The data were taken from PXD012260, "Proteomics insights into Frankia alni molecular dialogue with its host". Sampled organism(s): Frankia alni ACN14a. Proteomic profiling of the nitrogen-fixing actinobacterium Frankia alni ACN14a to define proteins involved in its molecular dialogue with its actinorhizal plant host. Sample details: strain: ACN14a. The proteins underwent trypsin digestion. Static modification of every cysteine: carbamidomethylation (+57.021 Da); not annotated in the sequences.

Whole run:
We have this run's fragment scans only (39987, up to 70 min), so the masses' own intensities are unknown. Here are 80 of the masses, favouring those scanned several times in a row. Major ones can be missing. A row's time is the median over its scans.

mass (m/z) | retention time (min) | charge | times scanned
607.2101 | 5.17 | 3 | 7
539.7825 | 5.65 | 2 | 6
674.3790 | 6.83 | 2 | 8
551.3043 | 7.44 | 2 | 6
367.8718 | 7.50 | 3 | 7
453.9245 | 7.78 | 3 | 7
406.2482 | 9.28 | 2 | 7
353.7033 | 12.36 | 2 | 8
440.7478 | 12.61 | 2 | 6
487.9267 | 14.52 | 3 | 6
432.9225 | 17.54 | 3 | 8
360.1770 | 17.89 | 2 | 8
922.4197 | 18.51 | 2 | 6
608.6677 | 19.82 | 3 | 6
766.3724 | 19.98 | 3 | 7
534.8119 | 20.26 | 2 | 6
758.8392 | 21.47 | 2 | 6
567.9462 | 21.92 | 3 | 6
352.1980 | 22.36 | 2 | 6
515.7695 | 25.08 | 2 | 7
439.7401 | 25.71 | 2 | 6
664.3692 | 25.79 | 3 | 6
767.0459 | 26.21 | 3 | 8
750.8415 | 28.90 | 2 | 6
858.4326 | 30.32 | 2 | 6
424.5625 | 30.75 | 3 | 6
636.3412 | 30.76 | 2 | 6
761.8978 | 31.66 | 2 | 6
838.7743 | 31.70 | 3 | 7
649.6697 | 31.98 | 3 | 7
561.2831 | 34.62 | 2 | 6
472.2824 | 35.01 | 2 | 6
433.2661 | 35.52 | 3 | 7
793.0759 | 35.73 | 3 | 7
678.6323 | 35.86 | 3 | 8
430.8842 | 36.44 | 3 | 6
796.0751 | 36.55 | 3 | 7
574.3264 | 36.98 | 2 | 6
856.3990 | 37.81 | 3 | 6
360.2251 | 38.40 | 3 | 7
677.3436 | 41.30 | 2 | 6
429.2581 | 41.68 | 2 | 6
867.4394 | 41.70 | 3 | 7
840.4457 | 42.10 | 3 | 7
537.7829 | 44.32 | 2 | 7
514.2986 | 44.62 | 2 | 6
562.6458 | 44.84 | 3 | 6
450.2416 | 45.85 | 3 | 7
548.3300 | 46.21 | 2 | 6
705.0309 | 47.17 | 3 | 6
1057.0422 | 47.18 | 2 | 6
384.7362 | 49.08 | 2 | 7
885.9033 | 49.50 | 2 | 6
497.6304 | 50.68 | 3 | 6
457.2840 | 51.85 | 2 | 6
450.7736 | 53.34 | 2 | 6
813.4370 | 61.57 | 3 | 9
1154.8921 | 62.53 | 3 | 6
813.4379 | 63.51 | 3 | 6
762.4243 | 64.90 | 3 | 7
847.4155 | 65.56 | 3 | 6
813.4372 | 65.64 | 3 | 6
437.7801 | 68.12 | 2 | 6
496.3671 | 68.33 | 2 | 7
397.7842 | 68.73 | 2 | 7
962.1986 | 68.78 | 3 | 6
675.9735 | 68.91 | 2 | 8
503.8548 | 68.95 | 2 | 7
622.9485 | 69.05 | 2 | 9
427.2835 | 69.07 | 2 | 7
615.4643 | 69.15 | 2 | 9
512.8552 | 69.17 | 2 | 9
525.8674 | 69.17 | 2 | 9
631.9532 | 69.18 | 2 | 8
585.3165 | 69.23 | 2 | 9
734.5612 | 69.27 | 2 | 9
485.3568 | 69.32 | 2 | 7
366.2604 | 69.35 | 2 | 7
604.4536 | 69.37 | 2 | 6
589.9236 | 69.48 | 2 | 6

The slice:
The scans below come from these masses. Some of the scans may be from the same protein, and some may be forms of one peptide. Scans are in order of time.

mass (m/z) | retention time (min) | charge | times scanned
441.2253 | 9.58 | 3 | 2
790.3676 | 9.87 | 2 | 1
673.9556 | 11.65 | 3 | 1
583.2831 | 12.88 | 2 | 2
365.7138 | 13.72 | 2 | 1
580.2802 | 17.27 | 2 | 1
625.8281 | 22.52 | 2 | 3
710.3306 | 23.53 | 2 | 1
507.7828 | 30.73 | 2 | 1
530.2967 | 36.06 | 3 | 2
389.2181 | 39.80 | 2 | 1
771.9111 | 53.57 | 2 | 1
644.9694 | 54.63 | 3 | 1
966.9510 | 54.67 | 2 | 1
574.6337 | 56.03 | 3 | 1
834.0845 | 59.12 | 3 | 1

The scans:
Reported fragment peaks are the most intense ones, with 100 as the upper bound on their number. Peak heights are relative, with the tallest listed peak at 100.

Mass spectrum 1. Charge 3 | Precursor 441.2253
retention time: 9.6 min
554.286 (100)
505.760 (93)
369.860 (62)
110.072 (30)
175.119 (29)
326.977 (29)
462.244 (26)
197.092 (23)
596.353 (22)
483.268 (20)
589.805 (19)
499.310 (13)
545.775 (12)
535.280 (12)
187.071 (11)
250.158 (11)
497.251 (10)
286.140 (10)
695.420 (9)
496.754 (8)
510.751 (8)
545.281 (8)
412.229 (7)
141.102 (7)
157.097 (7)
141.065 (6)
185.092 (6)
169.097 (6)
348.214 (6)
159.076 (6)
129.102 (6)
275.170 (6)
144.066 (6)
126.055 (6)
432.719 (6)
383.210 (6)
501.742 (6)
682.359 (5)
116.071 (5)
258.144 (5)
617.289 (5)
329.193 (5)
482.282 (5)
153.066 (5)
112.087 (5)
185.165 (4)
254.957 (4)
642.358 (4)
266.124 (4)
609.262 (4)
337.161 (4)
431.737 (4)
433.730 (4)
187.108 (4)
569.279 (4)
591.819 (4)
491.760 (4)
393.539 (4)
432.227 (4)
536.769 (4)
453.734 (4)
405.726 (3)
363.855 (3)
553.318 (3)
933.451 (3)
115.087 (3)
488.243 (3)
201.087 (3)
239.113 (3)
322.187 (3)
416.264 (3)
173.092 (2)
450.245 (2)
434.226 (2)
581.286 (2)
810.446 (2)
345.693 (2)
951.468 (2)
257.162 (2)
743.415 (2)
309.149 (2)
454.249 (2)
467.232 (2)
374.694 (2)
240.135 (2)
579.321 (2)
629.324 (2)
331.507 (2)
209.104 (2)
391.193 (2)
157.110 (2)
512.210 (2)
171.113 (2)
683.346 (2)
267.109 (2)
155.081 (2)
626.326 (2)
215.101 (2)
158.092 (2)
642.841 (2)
Potential peptides:
  (+42.01)-TAPSGTHEPARR (almost certain)
Peak identities: immonium H = 110.07; immonium R-NH3 = 112.09; a1 = 116.07; int(GT-H2O) = 141.07; int(AP-CO) = 141.10; b1 = 144.07; int(PS-CO) = 157.10; y1-H2O = 157.11; y1-NH3 = 158.09; int(GT) = 159.08; int(AP) = 169.10; y1 = 175.12; int(PS) = 185.09; a2 = 187.11; b2-H2O = 197.09; b2 = 215.10; int(TH) = 239.11; y4^2 = 250.16; int(HE) = 267.11; y10^3 = 369.86; y6-NH3^2 = 374.69; y6^2 = 383.21; y11^3 = 393.54; y7^2 = 433.73; y8-NH3^2 = 453.73; y8^2 = 462.24; y4-NH3 = 482.28; y9-H2O^2 = 496.75; y9-NH3^2 = 497.25; y4 = 499.31; y9^2 = 505.76; y10-H2O^2 = 545.28; y10-NH3^2 = 545.78; y10^2 = 554.29; y11-NH3^2 = 581.29; y11^2 = 589.81; int(PSGTHE) = 609.26

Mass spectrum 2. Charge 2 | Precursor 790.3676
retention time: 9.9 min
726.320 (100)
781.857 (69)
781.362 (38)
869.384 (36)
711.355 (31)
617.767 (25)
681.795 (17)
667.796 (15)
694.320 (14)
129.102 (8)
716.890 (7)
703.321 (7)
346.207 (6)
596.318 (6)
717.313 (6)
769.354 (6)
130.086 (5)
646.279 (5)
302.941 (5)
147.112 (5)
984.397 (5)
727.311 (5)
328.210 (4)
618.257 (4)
Potential peptides:
  GRRPEDACYEGAAK (highly likely)
Peak identities: y1-H2O = 129.10; y1-NH3 = 130.09; y1 = 147.11; y4 = 346.21; b5 = 596.32; b10^2 = 617.77; b11^2 = 646.28; b12^2 = 681.80; b6-NH3 = 694.32; b6 = 711.36; b13^2 = 717.31; precursor-H2O^2 = 781.36; precursor-NH3^2 = 781.86; y8 = 869.38; y9 = 984.40

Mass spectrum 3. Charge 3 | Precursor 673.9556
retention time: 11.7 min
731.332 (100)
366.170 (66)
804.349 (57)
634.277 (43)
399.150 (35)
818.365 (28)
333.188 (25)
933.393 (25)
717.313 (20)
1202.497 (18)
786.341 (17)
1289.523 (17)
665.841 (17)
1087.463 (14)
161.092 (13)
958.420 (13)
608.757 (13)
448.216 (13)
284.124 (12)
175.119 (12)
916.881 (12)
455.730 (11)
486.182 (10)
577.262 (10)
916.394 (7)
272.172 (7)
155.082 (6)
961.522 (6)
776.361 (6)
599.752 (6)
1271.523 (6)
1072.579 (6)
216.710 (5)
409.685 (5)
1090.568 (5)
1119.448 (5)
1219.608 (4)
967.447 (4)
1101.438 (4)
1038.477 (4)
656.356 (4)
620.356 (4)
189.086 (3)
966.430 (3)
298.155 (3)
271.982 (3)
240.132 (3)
Potential peptides:
  TSGDRAESPGEDSPGEDSAR (almost certain)
Peak identities: int(PG) = 155.08; a2 = 161.09; y1 = 175.12; b2 = 189.09; int(PGE) = 284.12; y3 = 333.19; y7^2 = 366.17; int(PGED) = 399.15; y8^2 = 409.69; y4 = 448.22; int(PGEDS) = 486.18; y5 = 577.26; y12-H2O^2 = 599.75; y12^2 = 608.76; y6 = 634.28; b7 = 717.31; y7 = 731.33; b8-H2O = 786.34; b8 = 804.35; y8 = 818.37; y18^2 = 916.39; y9 = 933.39; b10 = 958.42; b11 = 1087.46; y11-H2O = 1101.44; y11 = 1119.45; b12 = 1202.50; b13-H2O = 1271.52; b13 = 1289.52
Probably co-isolated: KEEGGNLGYKPR, charge 2, m/z 674.35; its peaks: y2 = 272.17; y5 = 620.36; y9 = 961.52; y10 = 1090.57; y11 = 1219.61

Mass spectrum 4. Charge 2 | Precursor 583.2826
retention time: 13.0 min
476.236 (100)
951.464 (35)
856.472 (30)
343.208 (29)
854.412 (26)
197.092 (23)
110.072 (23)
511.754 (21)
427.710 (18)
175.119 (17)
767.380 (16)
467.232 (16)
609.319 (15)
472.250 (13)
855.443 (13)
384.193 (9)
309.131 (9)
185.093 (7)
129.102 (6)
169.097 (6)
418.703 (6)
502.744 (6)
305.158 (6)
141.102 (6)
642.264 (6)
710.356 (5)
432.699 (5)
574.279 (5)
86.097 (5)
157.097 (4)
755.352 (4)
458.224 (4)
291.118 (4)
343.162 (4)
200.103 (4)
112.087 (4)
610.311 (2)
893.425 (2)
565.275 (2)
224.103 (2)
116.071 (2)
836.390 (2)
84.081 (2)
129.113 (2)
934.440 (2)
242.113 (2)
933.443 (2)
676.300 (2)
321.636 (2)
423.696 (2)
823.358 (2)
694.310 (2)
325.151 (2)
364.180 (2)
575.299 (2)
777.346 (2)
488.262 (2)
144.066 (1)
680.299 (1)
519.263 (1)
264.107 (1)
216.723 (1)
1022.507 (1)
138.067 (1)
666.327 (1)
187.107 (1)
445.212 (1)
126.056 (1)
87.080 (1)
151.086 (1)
Against scan 1, the neutral mass is about 156.10 Da lighter. The peaks in common include scan 1's b1 and y1. Moved by the same mass, divided by the ion's charge: that scan's y4 to 343.21 (y3 here), y6^2 to 305.16 (y5^2 here), y8^2 to 384.19 (y7^2 here), y9^2 to 427.71 (y8^2 here), y10^2 to 476.24 (y9^2 here).
Potential peptides:
  (+42.01)-TAPSGTHEPAR (almost certain)
Peak identities: immonium H = 110.07; immonium R-NH3 = 112.09; a1 = 116.07; immonium R = 129.11; int(AP-CO) = 141.10; b1 = 144.07; int(PS-CO) = 157.10; int(AP) = 169.10; y1 = 175.12; int(PS) = 185.09; a2 = 187.11; b2-H2O = 197.09; int(PSG-H2O) = 224.10; int(PSG) = 242.11; y5^2 = 305.16; int(PSGT) = 343.16; y3 = 343.21; y7^2 = 384.19; y8-H2O^2 = 418.70; y8^2 = 427.71; y9-H2O^2 = 467.23; y4 = 472.25; y9^2 = 476.24; y10-H2O^2 = 502.74; y10^2 = 511.75; precursor-H2O^2 = 574.28; b7-H2O = 676.30; b7 = 694.31; y6 = 710.36; y7 = 767.38; b8 = 823.36; y8 = 854.41; y9-NH3 = 934.44; y9 = 951.46; y10 = 1022.51

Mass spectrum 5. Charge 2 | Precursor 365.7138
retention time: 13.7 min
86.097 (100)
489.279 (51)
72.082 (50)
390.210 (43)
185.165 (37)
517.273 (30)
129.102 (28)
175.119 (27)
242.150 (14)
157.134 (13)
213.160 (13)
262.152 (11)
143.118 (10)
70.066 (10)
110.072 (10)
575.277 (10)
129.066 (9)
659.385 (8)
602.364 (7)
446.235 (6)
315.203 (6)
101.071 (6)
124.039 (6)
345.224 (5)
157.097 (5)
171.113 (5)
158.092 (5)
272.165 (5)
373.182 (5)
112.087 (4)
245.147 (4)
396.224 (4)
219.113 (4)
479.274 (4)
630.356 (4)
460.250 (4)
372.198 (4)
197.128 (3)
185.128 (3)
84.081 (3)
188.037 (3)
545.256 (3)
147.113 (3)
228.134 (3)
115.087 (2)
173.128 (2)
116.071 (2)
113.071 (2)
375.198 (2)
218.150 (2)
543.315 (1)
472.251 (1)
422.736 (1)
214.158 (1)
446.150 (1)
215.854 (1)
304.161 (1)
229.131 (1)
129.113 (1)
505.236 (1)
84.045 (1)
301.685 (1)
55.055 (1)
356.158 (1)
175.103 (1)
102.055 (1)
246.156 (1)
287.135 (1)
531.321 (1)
Potential peptides:
  AGLVQSR (almost certain)
Peak identities: immonium V = 72.08; immonium Q-NH3 = 84.05; immonium L/I = 86.10; a2 = 101.07; immonium R-NH3 = 112.09; b2 = 129.07; immonium R = 129.11; int(GL-CO) = 143.12; y1-NH3 = 158.09; int(GL) = 171.11; y1 = 175.12; int(LV-CO) = 185.17; int(LV) = 213.16; a3 = 214.16; int(VQ) = 228.13; b3 = 242.15; y2 = 262.15; y5^2 = 301.69; y3-H2O = 372.20; y3-NH3 = 373.18; y3 = 390.21; y4-NH3 = 472.25; y4 = 489.28; y5 = 602.36; y6 = 659.39

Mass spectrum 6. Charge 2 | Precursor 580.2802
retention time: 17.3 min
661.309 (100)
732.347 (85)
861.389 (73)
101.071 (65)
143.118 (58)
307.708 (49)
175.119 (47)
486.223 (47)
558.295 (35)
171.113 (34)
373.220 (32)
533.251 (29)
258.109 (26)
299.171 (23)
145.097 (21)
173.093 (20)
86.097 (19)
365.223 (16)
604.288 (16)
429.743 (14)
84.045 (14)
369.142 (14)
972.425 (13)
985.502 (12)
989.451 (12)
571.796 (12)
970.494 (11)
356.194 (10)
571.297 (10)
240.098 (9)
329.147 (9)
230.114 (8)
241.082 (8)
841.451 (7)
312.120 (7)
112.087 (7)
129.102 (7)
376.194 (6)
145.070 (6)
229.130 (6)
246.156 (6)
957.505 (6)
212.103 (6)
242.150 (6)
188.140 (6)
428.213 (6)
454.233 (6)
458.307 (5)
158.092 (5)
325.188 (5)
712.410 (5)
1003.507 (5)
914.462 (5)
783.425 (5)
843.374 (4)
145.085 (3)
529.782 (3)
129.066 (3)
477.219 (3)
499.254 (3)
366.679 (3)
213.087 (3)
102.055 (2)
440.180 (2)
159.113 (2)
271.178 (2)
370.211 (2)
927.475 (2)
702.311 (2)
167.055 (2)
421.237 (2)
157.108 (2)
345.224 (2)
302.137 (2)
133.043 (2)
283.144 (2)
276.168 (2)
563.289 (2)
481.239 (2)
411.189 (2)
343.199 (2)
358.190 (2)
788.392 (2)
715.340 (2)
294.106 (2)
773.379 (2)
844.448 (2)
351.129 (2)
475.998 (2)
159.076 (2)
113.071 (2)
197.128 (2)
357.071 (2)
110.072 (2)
Potential peptides:
  GLQEAGACPTR (almost certain)
Peak identities: immonium E-H2O = 84.05; immonium L/I = 86.10; immonium Q = 101.07; immonium E = 102.06; immonium R-NH3 = 112.09; int(AG) = 129.07; immonium C(cam) = 133.04; a2 = 143.12; y1-H2O = 157.11; y1-NH3 = 158.09; b2 = 171.11; y1 = 175.12; int(QE-CO) = 230.11; int(QE-H2O) = 240.10; int(LQ) = 242.15; int(QE) = 258.11; a3 = 271.18; y2 = 276.17; b3 = 299.17; int(QEA) = 329.15; y3-NH3 = 356.19; y7^2 = 366.68; y3 = 373.22; b4-NH3 = 411.19; b4 = 428.21; b5-H2O = 481.24; y9-H2O^2 = 486.22; b5 = 499.25; y4 = 533.25; y5 = 604.29; y6 = 661.31; y7 = 732.35; y8-H2O = 843.37; y8 = 861.39; y9-NH3 = 972.43; y9 = 989.45

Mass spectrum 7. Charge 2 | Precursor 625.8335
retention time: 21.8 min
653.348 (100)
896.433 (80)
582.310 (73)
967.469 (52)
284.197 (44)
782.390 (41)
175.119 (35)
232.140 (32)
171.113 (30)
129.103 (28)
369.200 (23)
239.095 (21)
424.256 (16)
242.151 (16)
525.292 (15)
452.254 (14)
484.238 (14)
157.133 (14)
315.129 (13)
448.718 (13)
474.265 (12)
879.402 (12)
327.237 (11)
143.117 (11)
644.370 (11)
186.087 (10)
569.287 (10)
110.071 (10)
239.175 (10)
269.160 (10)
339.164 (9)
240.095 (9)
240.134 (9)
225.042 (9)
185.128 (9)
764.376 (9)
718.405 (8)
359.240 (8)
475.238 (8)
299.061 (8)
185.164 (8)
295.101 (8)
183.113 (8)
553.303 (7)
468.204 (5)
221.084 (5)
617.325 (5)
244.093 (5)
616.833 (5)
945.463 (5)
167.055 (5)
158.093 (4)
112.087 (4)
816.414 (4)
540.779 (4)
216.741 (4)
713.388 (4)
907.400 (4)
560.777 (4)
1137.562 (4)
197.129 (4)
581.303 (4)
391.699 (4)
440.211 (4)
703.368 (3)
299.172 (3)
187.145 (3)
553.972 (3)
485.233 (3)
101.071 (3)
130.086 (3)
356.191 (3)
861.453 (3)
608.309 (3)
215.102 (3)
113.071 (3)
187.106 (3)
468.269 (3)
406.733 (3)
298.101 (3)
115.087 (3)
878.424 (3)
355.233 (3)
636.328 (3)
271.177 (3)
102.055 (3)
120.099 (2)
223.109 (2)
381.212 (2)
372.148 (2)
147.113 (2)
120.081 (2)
Potential peptides:
  LGLANEAGGVHGR (almost certain)
Peak identities: immonium E = 102.06; immonium H = 110.07; immonium R-NH3 = 112.09; a2 = 143.12; int(LA-CO) = 157.13; y1-NH3 = 158.09; b2 = 171.11; y1 = 175.12; int(LA) = 185.13; int(AN) = 186.09; y2 = 232.14; int(GLA) = 242.15; int(NE) = 244.09; b3 = 284.20; int(LAN) = 299.17; int(ANE) = 315.13; a4 = 327.24; b4 = 355.23; int(GLAN) = 356.19; y3 = 369.20; int(NEAG) = 372.15; y8^2 = 391.70; y9-NH3^2 = 440.21; y9^2 = 448.72; b5-NH3 = 452.25; y4 = 468.27; y10-H2O^2 = 475.24; y10^2 = 484.24; y5 = 525.29; y11^2 = 540.78; y12-NH3^2 = 560.78; y12^2 = 569.29; y6 = 582.31; precursor-H2O^2 = 616.83; precursor-NH3^2 = 617.33; y7 = 653.35; y8-H2O = 764.38; y8 = 782.39; y9-H2O = 878.42; y9-NH3 = 879.40; y9 = 896.43; y10 = 967.47

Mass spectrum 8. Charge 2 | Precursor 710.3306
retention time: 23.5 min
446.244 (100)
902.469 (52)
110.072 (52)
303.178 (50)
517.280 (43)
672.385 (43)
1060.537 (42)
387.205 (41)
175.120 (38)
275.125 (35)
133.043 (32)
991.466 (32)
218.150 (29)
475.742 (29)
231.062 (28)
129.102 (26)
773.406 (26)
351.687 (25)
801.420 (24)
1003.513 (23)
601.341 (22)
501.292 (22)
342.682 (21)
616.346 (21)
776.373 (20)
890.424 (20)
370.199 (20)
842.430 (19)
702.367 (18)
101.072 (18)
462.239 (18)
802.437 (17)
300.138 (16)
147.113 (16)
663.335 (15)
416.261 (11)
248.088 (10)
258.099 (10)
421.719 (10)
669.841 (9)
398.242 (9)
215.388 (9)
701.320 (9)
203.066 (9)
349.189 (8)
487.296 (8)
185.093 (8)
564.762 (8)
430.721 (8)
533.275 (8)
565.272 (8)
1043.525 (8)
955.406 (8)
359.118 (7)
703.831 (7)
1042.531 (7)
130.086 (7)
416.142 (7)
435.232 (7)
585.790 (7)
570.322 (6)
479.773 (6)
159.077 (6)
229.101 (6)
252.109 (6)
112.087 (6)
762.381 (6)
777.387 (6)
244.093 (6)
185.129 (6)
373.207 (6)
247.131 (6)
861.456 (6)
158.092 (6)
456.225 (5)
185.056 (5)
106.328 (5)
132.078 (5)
Potential peptides:
  DDQGTTEANAIGAR at M+1 (almost certain)
Peak identities: immonium Q = 101.07; immonium R-NH3 = 112.09; y1-NH3 = 158.09; y1 = 175.12; a2 = 203.07; b2 = 231.06; y3 = 303.18; b3 = 359.12; b4 = 416.14; y4 = 416.26; y5 = 487.30; y12-H2O^2 = 585.79; y6 = 601.34; y7 = 672.39; precursor-NH3^2 = 701.32; y8 = 801.42; y9 = 902.47; y10 = 1003.51; y11-H2O = 1042.53; y11-NH3 = 1043.53; y11 = 1060.54

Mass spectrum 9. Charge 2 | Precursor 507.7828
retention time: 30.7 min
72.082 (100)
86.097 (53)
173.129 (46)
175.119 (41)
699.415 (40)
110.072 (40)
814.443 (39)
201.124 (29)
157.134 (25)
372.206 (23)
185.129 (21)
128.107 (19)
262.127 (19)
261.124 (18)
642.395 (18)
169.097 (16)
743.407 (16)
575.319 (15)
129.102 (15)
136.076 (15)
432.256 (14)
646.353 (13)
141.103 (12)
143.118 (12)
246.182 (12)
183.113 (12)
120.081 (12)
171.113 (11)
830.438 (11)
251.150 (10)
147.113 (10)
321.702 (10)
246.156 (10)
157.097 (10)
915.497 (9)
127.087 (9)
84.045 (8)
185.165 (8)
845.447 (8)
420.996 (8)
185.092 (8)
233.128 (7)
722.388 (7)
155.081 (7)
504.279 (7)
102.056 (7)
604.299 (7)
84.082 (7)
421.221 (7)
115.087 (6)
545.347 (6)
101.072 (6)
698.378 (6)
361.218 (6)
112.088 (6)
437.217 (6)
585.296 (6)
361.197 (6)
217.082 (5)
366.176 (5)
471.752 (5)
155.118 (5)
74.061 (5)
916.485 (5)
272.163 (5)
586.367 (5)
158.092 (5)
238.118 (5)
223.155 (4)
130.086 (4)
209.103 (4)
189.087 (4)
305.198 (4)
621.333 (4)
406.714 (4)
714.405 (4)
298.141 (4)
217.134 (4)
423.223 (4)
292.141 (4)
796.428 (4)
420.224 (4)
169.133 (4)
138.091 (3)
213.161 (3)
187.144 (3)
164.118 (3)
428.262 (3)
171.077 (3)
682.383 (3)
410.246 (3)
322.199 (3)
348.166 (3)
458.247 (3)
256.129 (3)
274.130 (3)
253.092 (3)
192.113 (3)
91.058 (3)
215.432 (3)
Potential peptides:
  VTDGPLASVR (almost certain)
Peak identities: immonium V = 72.08; immonium T = 74.06; immonium L/I = 86.10; immonium R-NH3 = 112.09; int(GP-CO) = 127.09; int(GP) = 155.08; int(LA-CO) = 157.13; y1-NH3 = 158.09; a2 = 173.13; y1 = 175.12; b2-H2O = 183.11; int(LA) = 185.13; int(TD-CO) = 189.09; b2 = 201.12; int(TD) = 217.08; int(LAS) = 272.16; b3-H2O = 298.14; y6^2 = 321.70; y3 = 361.22; y4 = 432.26; y9^2 = 458.25; y5 = 545.35; y6 = 642.40; y7-NH3 = 682.38; y7 = 699.42; y8-H2O = 796.43; y8 = 814.44; y9 = 915.50

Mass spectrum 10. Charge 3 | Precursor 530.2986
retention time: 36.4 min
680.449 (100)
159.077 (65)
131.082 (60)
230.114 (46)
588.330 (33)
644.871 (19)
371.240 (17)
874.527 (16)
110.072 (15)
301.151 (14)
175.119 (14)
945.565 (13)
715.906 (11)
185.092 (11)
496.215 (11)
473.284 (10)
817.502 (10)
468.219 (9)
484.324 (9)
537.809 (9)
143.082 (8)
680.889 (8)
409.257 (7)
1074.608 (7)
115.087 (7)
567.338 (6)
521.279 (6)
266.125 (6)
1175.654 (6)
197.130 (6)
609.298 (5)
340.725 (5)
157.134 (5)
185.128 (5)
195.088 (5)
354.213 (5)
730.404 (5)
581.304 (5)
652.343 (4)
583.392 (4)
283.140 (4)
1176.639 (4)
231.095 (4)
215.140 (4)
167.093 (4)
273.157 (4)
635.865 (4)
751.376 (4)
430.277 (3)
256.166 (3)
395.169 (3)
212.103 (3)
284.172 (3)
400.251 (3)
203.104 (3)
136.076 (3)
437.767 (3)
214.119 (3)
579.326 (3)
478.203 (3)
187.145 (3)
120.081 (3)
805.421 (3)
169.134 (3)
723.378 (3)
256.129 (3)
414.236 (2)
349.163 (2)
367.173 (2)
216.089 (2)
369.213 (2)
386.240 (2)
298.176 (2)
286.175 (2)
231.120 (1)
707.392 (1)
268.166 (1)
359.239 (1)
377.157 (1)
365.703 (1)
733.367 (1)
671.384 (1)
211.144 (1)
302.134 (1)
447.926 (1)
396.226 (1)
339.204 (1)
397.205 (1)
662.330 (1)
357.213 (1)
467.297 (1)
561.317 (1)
Potential peptides:
  SAAALTEAGHPVLPVR (almost certain)
Peak identities: immonium H = 110.07; int(AA-CO) = 115.09; a2 = 131.08; int(AA) = 143.08; int(AL-CO) = 157.13; b2 = 159.08; int(GH-CO) = 167.09; int(PV-CO) = 169.13; y1 = 175.12; int(AL) = 185.13; int(LT-CO) = 187.15; int(GH) = 195.09; int(PV) = 197.13; int(TE-CO) = 203.10; int(LP) = 211.14; b3-H2O = 212.10; int(AAA) = 214.12; int(LT) = 215.14; b3 = 230.11; int(TE) = 231.10; int(AAL) = 256.17; int(AGH) = 266.13; int(ALT-H2O) = 268.17; a4 = 273.16; b4-H2O = 283.14; int(ALT) = 286.18; b4 = 301.15; int(TEA) = 302.13; y6^2 = 340.73; y3-NH3 = 354.21; int(AALT) = 357.21; y3 = 371.24; a5 = 386.24; int(EAGH) = 395.17; b5-H2O = 396.23; y7^2 = 409.26; b5 = 414.24; y8^2 = 437.77; y4-NH3 = 467.30; y9^2 = 473.28; y4 = 484.32; y10^2 = 537.81; y11-H2O^2 = 579.33; y5 = 583.39; y11^2 = 588.33; y12-H2O^2 = 635.87; y12^2 = 644.87; y13-H2O^2 = 671.38; y6 = 680.45; y14-NH3^2 = 707.39; y14^2 = 715.91; y7 = 817.50; y8 = 874.53; y9 = 945.57; y10 = 1074.61; y11 = 1175.65

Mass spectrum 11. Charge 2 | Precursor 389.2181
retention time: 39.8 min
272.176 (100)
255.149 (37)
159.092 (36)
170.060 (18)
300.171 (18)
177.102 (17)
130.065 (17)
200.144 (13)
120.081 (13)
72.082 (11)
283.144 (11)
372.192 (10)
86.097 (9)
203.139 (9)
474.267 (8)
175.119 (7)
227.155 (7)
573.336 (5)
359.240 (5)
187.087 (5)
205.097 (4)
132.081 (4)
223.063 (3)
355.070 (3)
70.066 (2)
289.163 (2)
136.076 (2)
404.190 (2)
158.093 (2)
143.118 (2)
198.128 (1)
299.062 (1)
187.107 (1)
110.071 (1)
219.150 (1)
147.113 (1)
Potential peptides:
  GFVDALR (almost certain)
Peak identities: immonium V = 72.08; immonium L/I = 86.10; immonium F = 120.08; y1-NH3 = 158.09; y1 = 175.12; a2 = 177.10; b2-H2O = 187.09; b2 = 205.10; y3 = 359.24; y4 = 474.27; y5 = 573.34

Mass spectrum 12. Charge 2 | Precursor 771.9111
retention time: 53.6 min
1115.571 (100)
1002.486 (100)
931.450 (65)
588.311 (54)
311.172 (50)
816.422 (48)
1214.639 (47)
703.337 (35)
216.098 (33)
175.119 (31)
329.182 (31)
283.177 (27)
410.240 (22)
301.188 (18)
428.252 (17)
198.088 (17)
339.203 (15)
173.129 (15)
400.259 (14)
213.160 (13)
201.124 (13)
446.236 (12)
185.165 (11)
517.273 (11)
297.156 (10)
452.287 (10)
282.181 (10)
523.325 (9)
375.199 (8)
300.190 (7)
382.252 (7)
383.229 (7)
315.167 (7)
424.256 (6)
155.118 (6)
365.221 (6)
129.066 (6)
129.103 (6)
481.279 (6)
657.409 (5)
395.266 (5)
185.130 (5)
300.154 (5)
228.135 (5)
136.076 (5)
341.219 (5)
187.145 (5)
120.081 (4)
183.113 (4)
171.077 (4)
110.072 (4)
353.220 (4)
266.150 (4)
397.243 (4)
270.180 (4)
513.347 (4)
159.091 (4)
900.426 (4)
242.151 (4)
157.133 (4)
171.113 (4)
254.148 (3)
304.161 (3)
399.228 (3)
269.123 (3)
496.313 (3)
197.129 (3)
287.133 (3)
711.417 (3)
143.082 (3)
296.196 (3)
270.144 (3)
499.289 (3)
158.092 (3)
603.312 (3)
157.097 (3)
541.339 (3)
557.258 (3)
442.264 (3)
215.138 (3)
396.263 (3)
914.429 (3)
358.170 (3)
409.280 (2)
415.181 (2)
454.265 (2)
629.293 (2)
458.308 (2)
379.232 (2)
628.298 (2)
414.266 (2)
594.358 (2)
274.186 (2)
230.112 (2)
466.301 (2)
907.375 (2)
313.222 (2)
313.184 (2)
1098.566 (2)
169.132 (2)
Potential peptides:
  GASIVLADIDAAAAER (almost certain)
Peak identities: b2 = 129.07; int(AA) = 143.08; int(LA-CO) = 157.13; y1-NH3 = 158.09; int(SI-CO) = 173.13; y1 = 175.12; int(SI-H2O) = 183.11; int(LA) = 185.13; int(IV-CO) = 185.17; b3-H2O = 198.09; int(SI) = 201.12; int(IV) = 213.16; b3 = 216.10; int(SIV-H2O) = 282.18; y2-NH3 = 287.13; int(LAD) = 300.15; int(SIV) = 300.19; a4 = 301.19; y2 = 304.16; b4-H2O = 311.17; b4 = 329.18; y3-NH3 = 358.17; y3 = 375.20; a5 = 400.26; b5-H2O = 410.24; int(ADID) = 415.18; b5 = 428.25; y4 = 446.24; y5 = 517.27; b6-H2O = 523.33; b6 = 541.34; y6 = 588.31; b7-H2O = 594.36; y7 = 703.34; y8 = 816.42; y9-NH3 = 914.43; y9 = 931.45; y10 = 1002.49; y11 = 1115.57; y12 = 1214.64

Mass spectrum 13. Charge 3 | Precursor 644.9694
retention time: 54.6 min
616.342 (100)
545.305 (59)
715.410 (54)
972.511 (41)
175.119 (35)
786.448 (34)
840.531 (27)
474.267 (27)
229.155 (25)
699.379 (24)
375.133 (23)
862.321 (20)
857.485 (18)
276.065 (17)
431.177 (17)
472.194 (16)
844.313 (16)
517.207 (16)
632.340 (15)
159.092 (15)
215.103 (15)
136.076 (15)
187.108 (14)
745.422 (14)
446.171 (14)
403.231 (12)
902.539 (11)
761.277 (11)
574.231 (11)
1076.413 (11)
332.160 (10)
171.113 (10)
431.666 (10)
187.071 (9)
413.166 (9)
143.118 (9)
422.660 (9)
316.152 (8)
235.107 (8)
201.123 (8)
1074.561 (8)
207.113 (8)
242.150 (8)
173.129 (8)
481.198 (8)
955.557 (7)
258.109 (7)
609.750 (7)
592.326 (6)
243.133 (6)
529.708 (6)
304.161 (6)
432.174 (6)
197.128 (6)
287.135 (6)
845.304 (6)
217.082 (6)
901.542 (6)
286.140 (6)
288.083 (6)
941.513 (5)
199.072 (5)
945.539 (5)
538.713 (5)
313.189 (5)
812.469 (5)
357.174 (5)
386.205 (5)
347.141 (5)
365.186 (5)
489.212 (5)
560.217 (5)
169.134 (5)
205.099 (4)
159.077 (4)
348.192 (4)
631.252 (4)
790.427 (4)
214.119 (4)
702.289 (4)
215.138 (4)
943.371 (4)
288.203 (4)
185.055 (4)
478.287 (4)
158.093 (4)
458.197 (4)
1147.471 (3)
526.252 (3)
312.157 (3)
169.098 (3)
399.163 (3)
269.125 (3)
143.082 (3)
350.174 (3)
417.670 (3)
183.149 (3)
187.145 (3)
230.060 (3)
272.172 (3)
Potential peptides:
  CDVAAEDTVDAAVAAAVER (almost certain)
Peak identities: int(AA) = 143.08; int(VA-CO) = 143.12; y1-NH3 = 158.09; int(DA-CO) = 159.08; int(VA) = 171.11; int(TV-CO) = 173.13; y1 = 175.12; int(DA) = 187.07; int(DV-CO) = 187.11; int(DT-H2O) = 199.07; int(TV) = 201.12; int(AAA) = 214.12; int(DV) = 215.10; int(DT) = 217.08; int(VAA) = 242.15; int(DAA) = 258.11; b2 = 276.07; int(DVA) = 286.14; y2-NH3 = 287.14; y2 = 304.16; int(AAVA) = 313.19; int(DTV) = 316.15; a3 = 347.14; int(DVAA) = 357.17; b3 = 375.13; y3-NH3 = 386.21; y3 = 403.23; int(DTVD) = 431.18; b4 = 446.17; y4 = 474.27; a5 = 489.21; b5 = 517.21; y5 = 545.31; y6 = 616.34; y7 = 715.41; b7 = 761.28; y8 = 786.45; b8-H2O = 844.31; y9 = 857.49; b8 = 862.32; y10 = 972.51; b10 = 1076.41

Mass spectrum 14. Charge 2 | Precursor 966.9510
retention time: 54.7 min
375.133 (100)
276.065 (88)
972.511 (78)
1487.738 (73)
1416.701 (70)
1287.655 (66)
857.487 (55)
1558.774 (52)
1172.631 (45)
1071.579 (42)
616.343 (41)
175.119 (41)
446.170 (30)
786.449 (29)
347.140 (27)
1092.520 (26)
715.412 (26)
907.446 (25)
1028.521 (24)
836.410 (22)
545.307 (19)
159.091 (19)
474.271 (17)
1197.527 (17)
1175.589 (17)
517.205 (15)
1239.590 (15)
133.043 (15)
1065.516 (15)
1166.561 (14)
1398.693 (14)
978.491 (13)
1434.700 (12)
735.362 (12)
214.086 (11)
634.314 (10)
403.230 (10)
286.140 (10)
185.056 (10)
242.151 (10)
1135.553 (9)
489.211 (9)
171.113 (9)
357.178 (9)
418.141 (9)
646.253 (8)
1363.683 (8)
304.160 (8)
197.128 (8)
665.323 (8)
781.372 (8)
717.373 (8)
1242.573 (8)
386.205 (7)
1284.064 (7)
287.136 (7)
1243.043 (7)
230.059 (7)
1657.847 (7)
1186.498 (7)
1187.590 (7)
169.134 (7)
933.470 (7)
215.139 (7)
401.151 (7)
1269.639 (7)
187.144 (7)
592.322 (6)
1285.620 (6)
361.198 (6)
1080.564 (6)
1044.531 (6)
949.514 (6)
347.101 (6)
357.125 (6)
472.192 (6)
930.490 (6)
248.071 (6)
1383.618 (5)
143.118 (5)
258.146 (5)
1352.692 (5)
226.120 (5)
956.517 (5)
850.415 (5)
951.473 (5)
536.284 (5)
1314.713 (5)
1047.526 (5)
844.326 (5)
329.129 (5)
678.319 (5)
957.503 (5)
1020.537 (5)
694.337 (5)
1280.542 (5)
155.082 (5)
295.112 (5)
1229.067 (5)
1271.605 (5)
Same neutral mass as scan 13, at another charge and at about the same time. Recurring here: that scan's y3, y4, y5, y6, y7, y8, y9 and y10.
Potential peptides:
  CDVAAEDTVDAAVAAAVER (almost certain)
Peak identities: a1 = 133.04; int(VA-CO) = 143.12; int(VA) = 171.11; y1 = 175.12; int(VAA) = 242.15; a2 = 248.07; b2 = 276.07; int(DVA) = 286.14; y2-NH3 = 287.14; y2 = 304.16; a3 = 347.14; b3-H2O = 357.13; int(DVAA) = 357.18; b3 = 375.13; y3-NH3 = 386.21; y3 = 403.23; b4 = 446.17; y4 = 474.27; a5 = 489.21; b5 = 517.21; y5 = 545.31; y6 = 616.34; b6 = 646.25; y7 = 715.41; y15-H2O^2 = 735.36; y8 = 786.45; b8-H2O = 844.33; y9 = 857.49; y10 = 972.51; y11 = 1071.58; y12 = 1172.63; y13-H2O = 1269.64; y13 = 1287.66; y14-H2O = 1398.69; y14 = 1416.70; y15 = 1487.74; y16 = 1558.77; y17 = 1657.85

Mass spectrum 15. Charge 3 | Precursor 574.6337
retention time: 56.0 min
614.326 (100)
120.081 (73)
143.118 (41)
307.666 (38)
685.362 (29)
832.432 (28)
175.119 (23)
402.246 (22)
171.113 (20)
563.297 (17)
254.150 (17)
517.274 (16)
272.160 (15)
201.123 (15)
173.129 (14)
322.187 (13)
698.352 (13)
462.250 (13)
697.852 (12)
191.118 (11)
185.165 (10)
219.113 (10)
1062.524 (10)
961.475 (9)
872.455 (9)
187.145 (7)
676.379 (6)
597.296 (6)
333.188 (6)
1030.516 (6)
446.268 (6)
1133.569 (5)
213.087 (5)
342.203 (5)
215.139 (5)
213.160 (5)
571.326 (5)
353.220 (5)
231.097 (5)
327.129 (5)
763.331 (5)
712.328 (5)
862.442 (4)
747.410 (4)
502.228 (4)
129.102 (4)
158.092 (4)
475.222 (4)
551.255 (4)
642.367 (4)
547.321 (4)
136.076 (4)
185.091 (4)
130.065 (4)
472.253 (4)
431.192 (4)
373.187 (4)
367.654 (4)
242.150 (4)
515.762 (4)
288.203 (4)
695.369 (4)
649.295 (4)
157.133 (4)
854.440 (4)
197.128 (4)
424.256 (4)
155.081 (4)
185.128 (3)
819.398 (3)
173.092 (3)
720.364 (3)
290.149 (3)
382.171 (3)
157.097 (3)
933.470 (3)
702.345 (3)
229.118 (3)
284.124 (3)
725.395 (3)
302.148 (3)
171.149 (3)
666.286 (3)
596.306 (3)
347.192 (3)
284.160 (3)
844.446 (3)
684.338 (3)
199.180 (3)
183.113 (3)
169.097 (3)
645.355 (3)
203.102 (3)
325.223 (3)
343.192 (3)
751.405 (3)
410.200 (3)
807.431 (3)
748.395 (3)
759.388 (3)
Potential peptides:
  GLTVAFATEFAPDNIR (almost certain)
Peak identities: immonium F = 120.08; a2 = 143.12; int(AT-H2O) = 155.08; y1-NH3 = 158.09; int(AP) = 169.10; b2 = 171.11; int(AT) = 173.09; int(TV-CO) = 173.13; y1 = 175.12; int(TV-H2O) = 183.11; int(PD-CO) = 185.09; int(LT-CO) = 187.15; int(AF-CO) = 191.12; int(LT-H2O) = 197.13; int(TV) = 201.12; int(TE-CO) = 203.10; int(PD) = 213.09; int(LT) = 215.14; int(AF) = 219.11; int(TE) = 231.10; b3-H2O = 254.15; b3 = 272.16; int(APD) = 284.12; y2 = 288.20; int(AFA) = 290.15; y5^2 = 307.67; int(PDN) = 327.13; b4-H2O = 353.22; y3 = 402.25; b5-H2O = 424.26; int(FAPD) = 431.19; y4 = 517.27; b6-H2O = 571.33; y5-NH3 = 597.30; y5 = 614.33; b7-H2O = 642.37; y6 = 685.36; y7 = 832.43; b9-H2O = 872.46; y8 = 961.48; y9 = 1062.52; y10 = 1133.57

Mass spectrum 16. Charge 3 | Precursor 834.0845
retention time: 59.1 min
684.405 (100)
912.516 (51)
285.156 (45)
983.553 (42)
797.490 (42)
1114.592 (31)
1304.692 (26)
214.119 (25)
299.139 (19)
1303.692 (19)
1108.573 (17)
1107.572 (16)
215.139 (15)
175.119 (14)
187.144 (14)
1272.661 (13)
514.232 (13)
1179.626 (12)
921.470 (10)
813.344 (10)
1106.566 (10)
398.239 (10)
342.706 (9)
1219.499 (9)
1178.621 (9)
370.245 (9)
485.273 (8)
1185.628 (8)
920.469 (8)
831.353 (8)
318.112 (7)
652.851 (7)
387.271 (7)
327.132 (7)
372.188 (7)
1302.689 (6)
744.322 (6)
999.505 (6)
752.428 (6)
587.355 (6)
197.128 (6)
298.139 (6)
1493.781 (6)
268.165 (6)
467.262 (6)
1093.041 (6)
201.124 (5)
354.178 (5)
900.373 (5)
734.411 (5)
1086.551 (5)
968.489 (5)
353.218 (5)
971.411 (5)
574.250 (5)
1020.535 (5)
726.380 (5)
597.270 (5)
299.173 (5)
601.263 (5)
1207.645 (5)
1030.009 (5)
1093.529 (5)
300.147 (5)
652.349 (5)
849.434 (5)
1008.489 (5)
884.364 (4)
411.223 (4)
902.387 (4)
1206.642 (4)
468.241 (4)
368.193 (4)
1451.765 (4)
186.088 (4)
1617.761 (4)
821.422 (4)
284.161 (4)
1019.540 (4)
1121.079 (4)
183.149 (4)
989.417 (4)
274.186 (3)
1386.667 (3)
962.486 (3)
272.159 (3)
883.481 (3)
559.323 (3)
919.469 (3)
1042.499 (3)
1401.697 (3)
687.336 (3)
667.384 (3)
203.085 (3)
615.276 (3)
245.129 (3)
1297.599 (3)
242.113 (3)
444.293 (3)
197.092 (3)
Potential peptides:
  VNAISPGLMDTESAMADLPAELVR (almost certain)
Peak identities: y1 = 175.12; int(NA) = 186.09; b2-NH3 = 197.09; int(IS) = 201.12; int(AM) = 203.09; b2 = 214.12; int(SPG) = 242.11; int(PGL) = 268.17; int(AIS) = 272.16; y2 = 274.19; b3 = 285.16; int(PAE) = 298.14; int(NAI) = 299.17; int(MAD) = 318.11; y6^2 = 342.71; y3-NH3 = 370.25; y3 = 387.27; b4 = 398.24; int(LPAE) = 411.22; b5-H2O = 467.26; b5-NH3 = 468.24; b5 = 485.27; int(PGLMD) = 514.23; y5 = 587.36; y6-NH3 = 667.38; y6 = 684.41; b8 = 752.43; y7 = 797.49; b9 = 883.48; y8 = 912.52; y9 = 983.55; y19^2 = 1008.49; y10 = 1114.59; y11 = 1185.63; y12 = 1272.66; b13-H2O = 1297.60; b14 = 1386.67; y13 = 1401.70

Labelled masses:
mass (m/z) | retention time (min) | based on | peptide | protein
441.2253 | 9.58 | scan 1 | (+42.01)-TAPSGTHEPARR | Short chain dehydrogenase/reductase (Q0RIJ2)
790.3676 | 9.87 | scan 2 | GRRPEDACYEGAAK | RRF2 family protein (Q0RDR7)
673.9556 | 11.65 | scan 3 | TSGDRAESPGEDSPGEDSAR | DUF2127 domain-containing protein (Q0RD90)
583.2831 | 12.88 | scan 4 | (+42.01)-TAPSGTHEPAR | Short chain dehydrogenase/reductase (Q0RIJ2)
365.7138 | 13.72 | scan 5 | AGLVQSR | RRF2 family protein (Q0RDR7)
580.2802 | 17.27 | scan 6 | GLQEAGACPTR | Leucine-binding protein domain-containing protein (Q0RK48)
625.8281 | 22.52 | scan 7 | LGLANEAGGVHGR | Leucine-binding protein domain-containing protein (Q0RK48)
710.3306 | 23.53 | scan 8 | DDQGTTEANAIGAR at M+1 | Leucine-binding protein domain-containing protein (Q0RK48)
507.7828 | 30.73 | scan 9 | VTDGPLASVR | RRF2 family protein (Q0RDR7)
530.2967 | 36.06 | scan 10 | SAAALTEAGHPVLPVR | Short chain dehydrogenase/reductase (Q0RIJ2)
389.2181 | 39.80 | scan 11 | GFVDALR | Leucine-binding protein domain-containing protein (Q0RK48)
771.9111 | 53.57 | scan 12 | GASIVLADIDAAAAER | Short chain dehydrogenase/reductase (Q0RIJ2)
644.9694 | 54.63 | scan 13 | CDVAAEDTVDAAVAAAVER | Short chain dehydrogenase/reductase (Q0RIJ2)
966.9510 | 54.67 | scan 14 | CDVAAEDTVDAAVAAAVER | Short chain dehydrogenase/reductase (Q0RIJ2)
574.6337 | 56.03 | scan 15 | GLTVAFATEFAPDNIR | Short chain dehydrogenase/reductase (Q0RIJ2)
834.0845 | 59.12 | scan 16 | VNAISPGLMDTESAMADLPAELVR | Short chain dehydrogenase/reductase (Q0RIJ2)

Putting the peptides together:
- Scans 1, 4, 10, 12, 13, 14, 15 and 16: 7 peptides of Short chain dehydrogenase/reductase (FRAAL4034, Q0RIJ2). These scans cover residues 2-13, 40-90 and 174-213 of its 261 residues.
- Scans 2, 5 and 9: 3 peptides of RRF2 family protein (FRAAL5767, Q0RDR7). These scans cover residues 35-41 and 65-88 of its 135 residues.
- Scans 6, 7, 8 and 11: 4 peptides of Leucine-binding protein domain-containing protein (FRAAL3467, Q0RK48). These scans cover residues 72-84, 92-105, 333-343 and 345-351 of its 408 residues.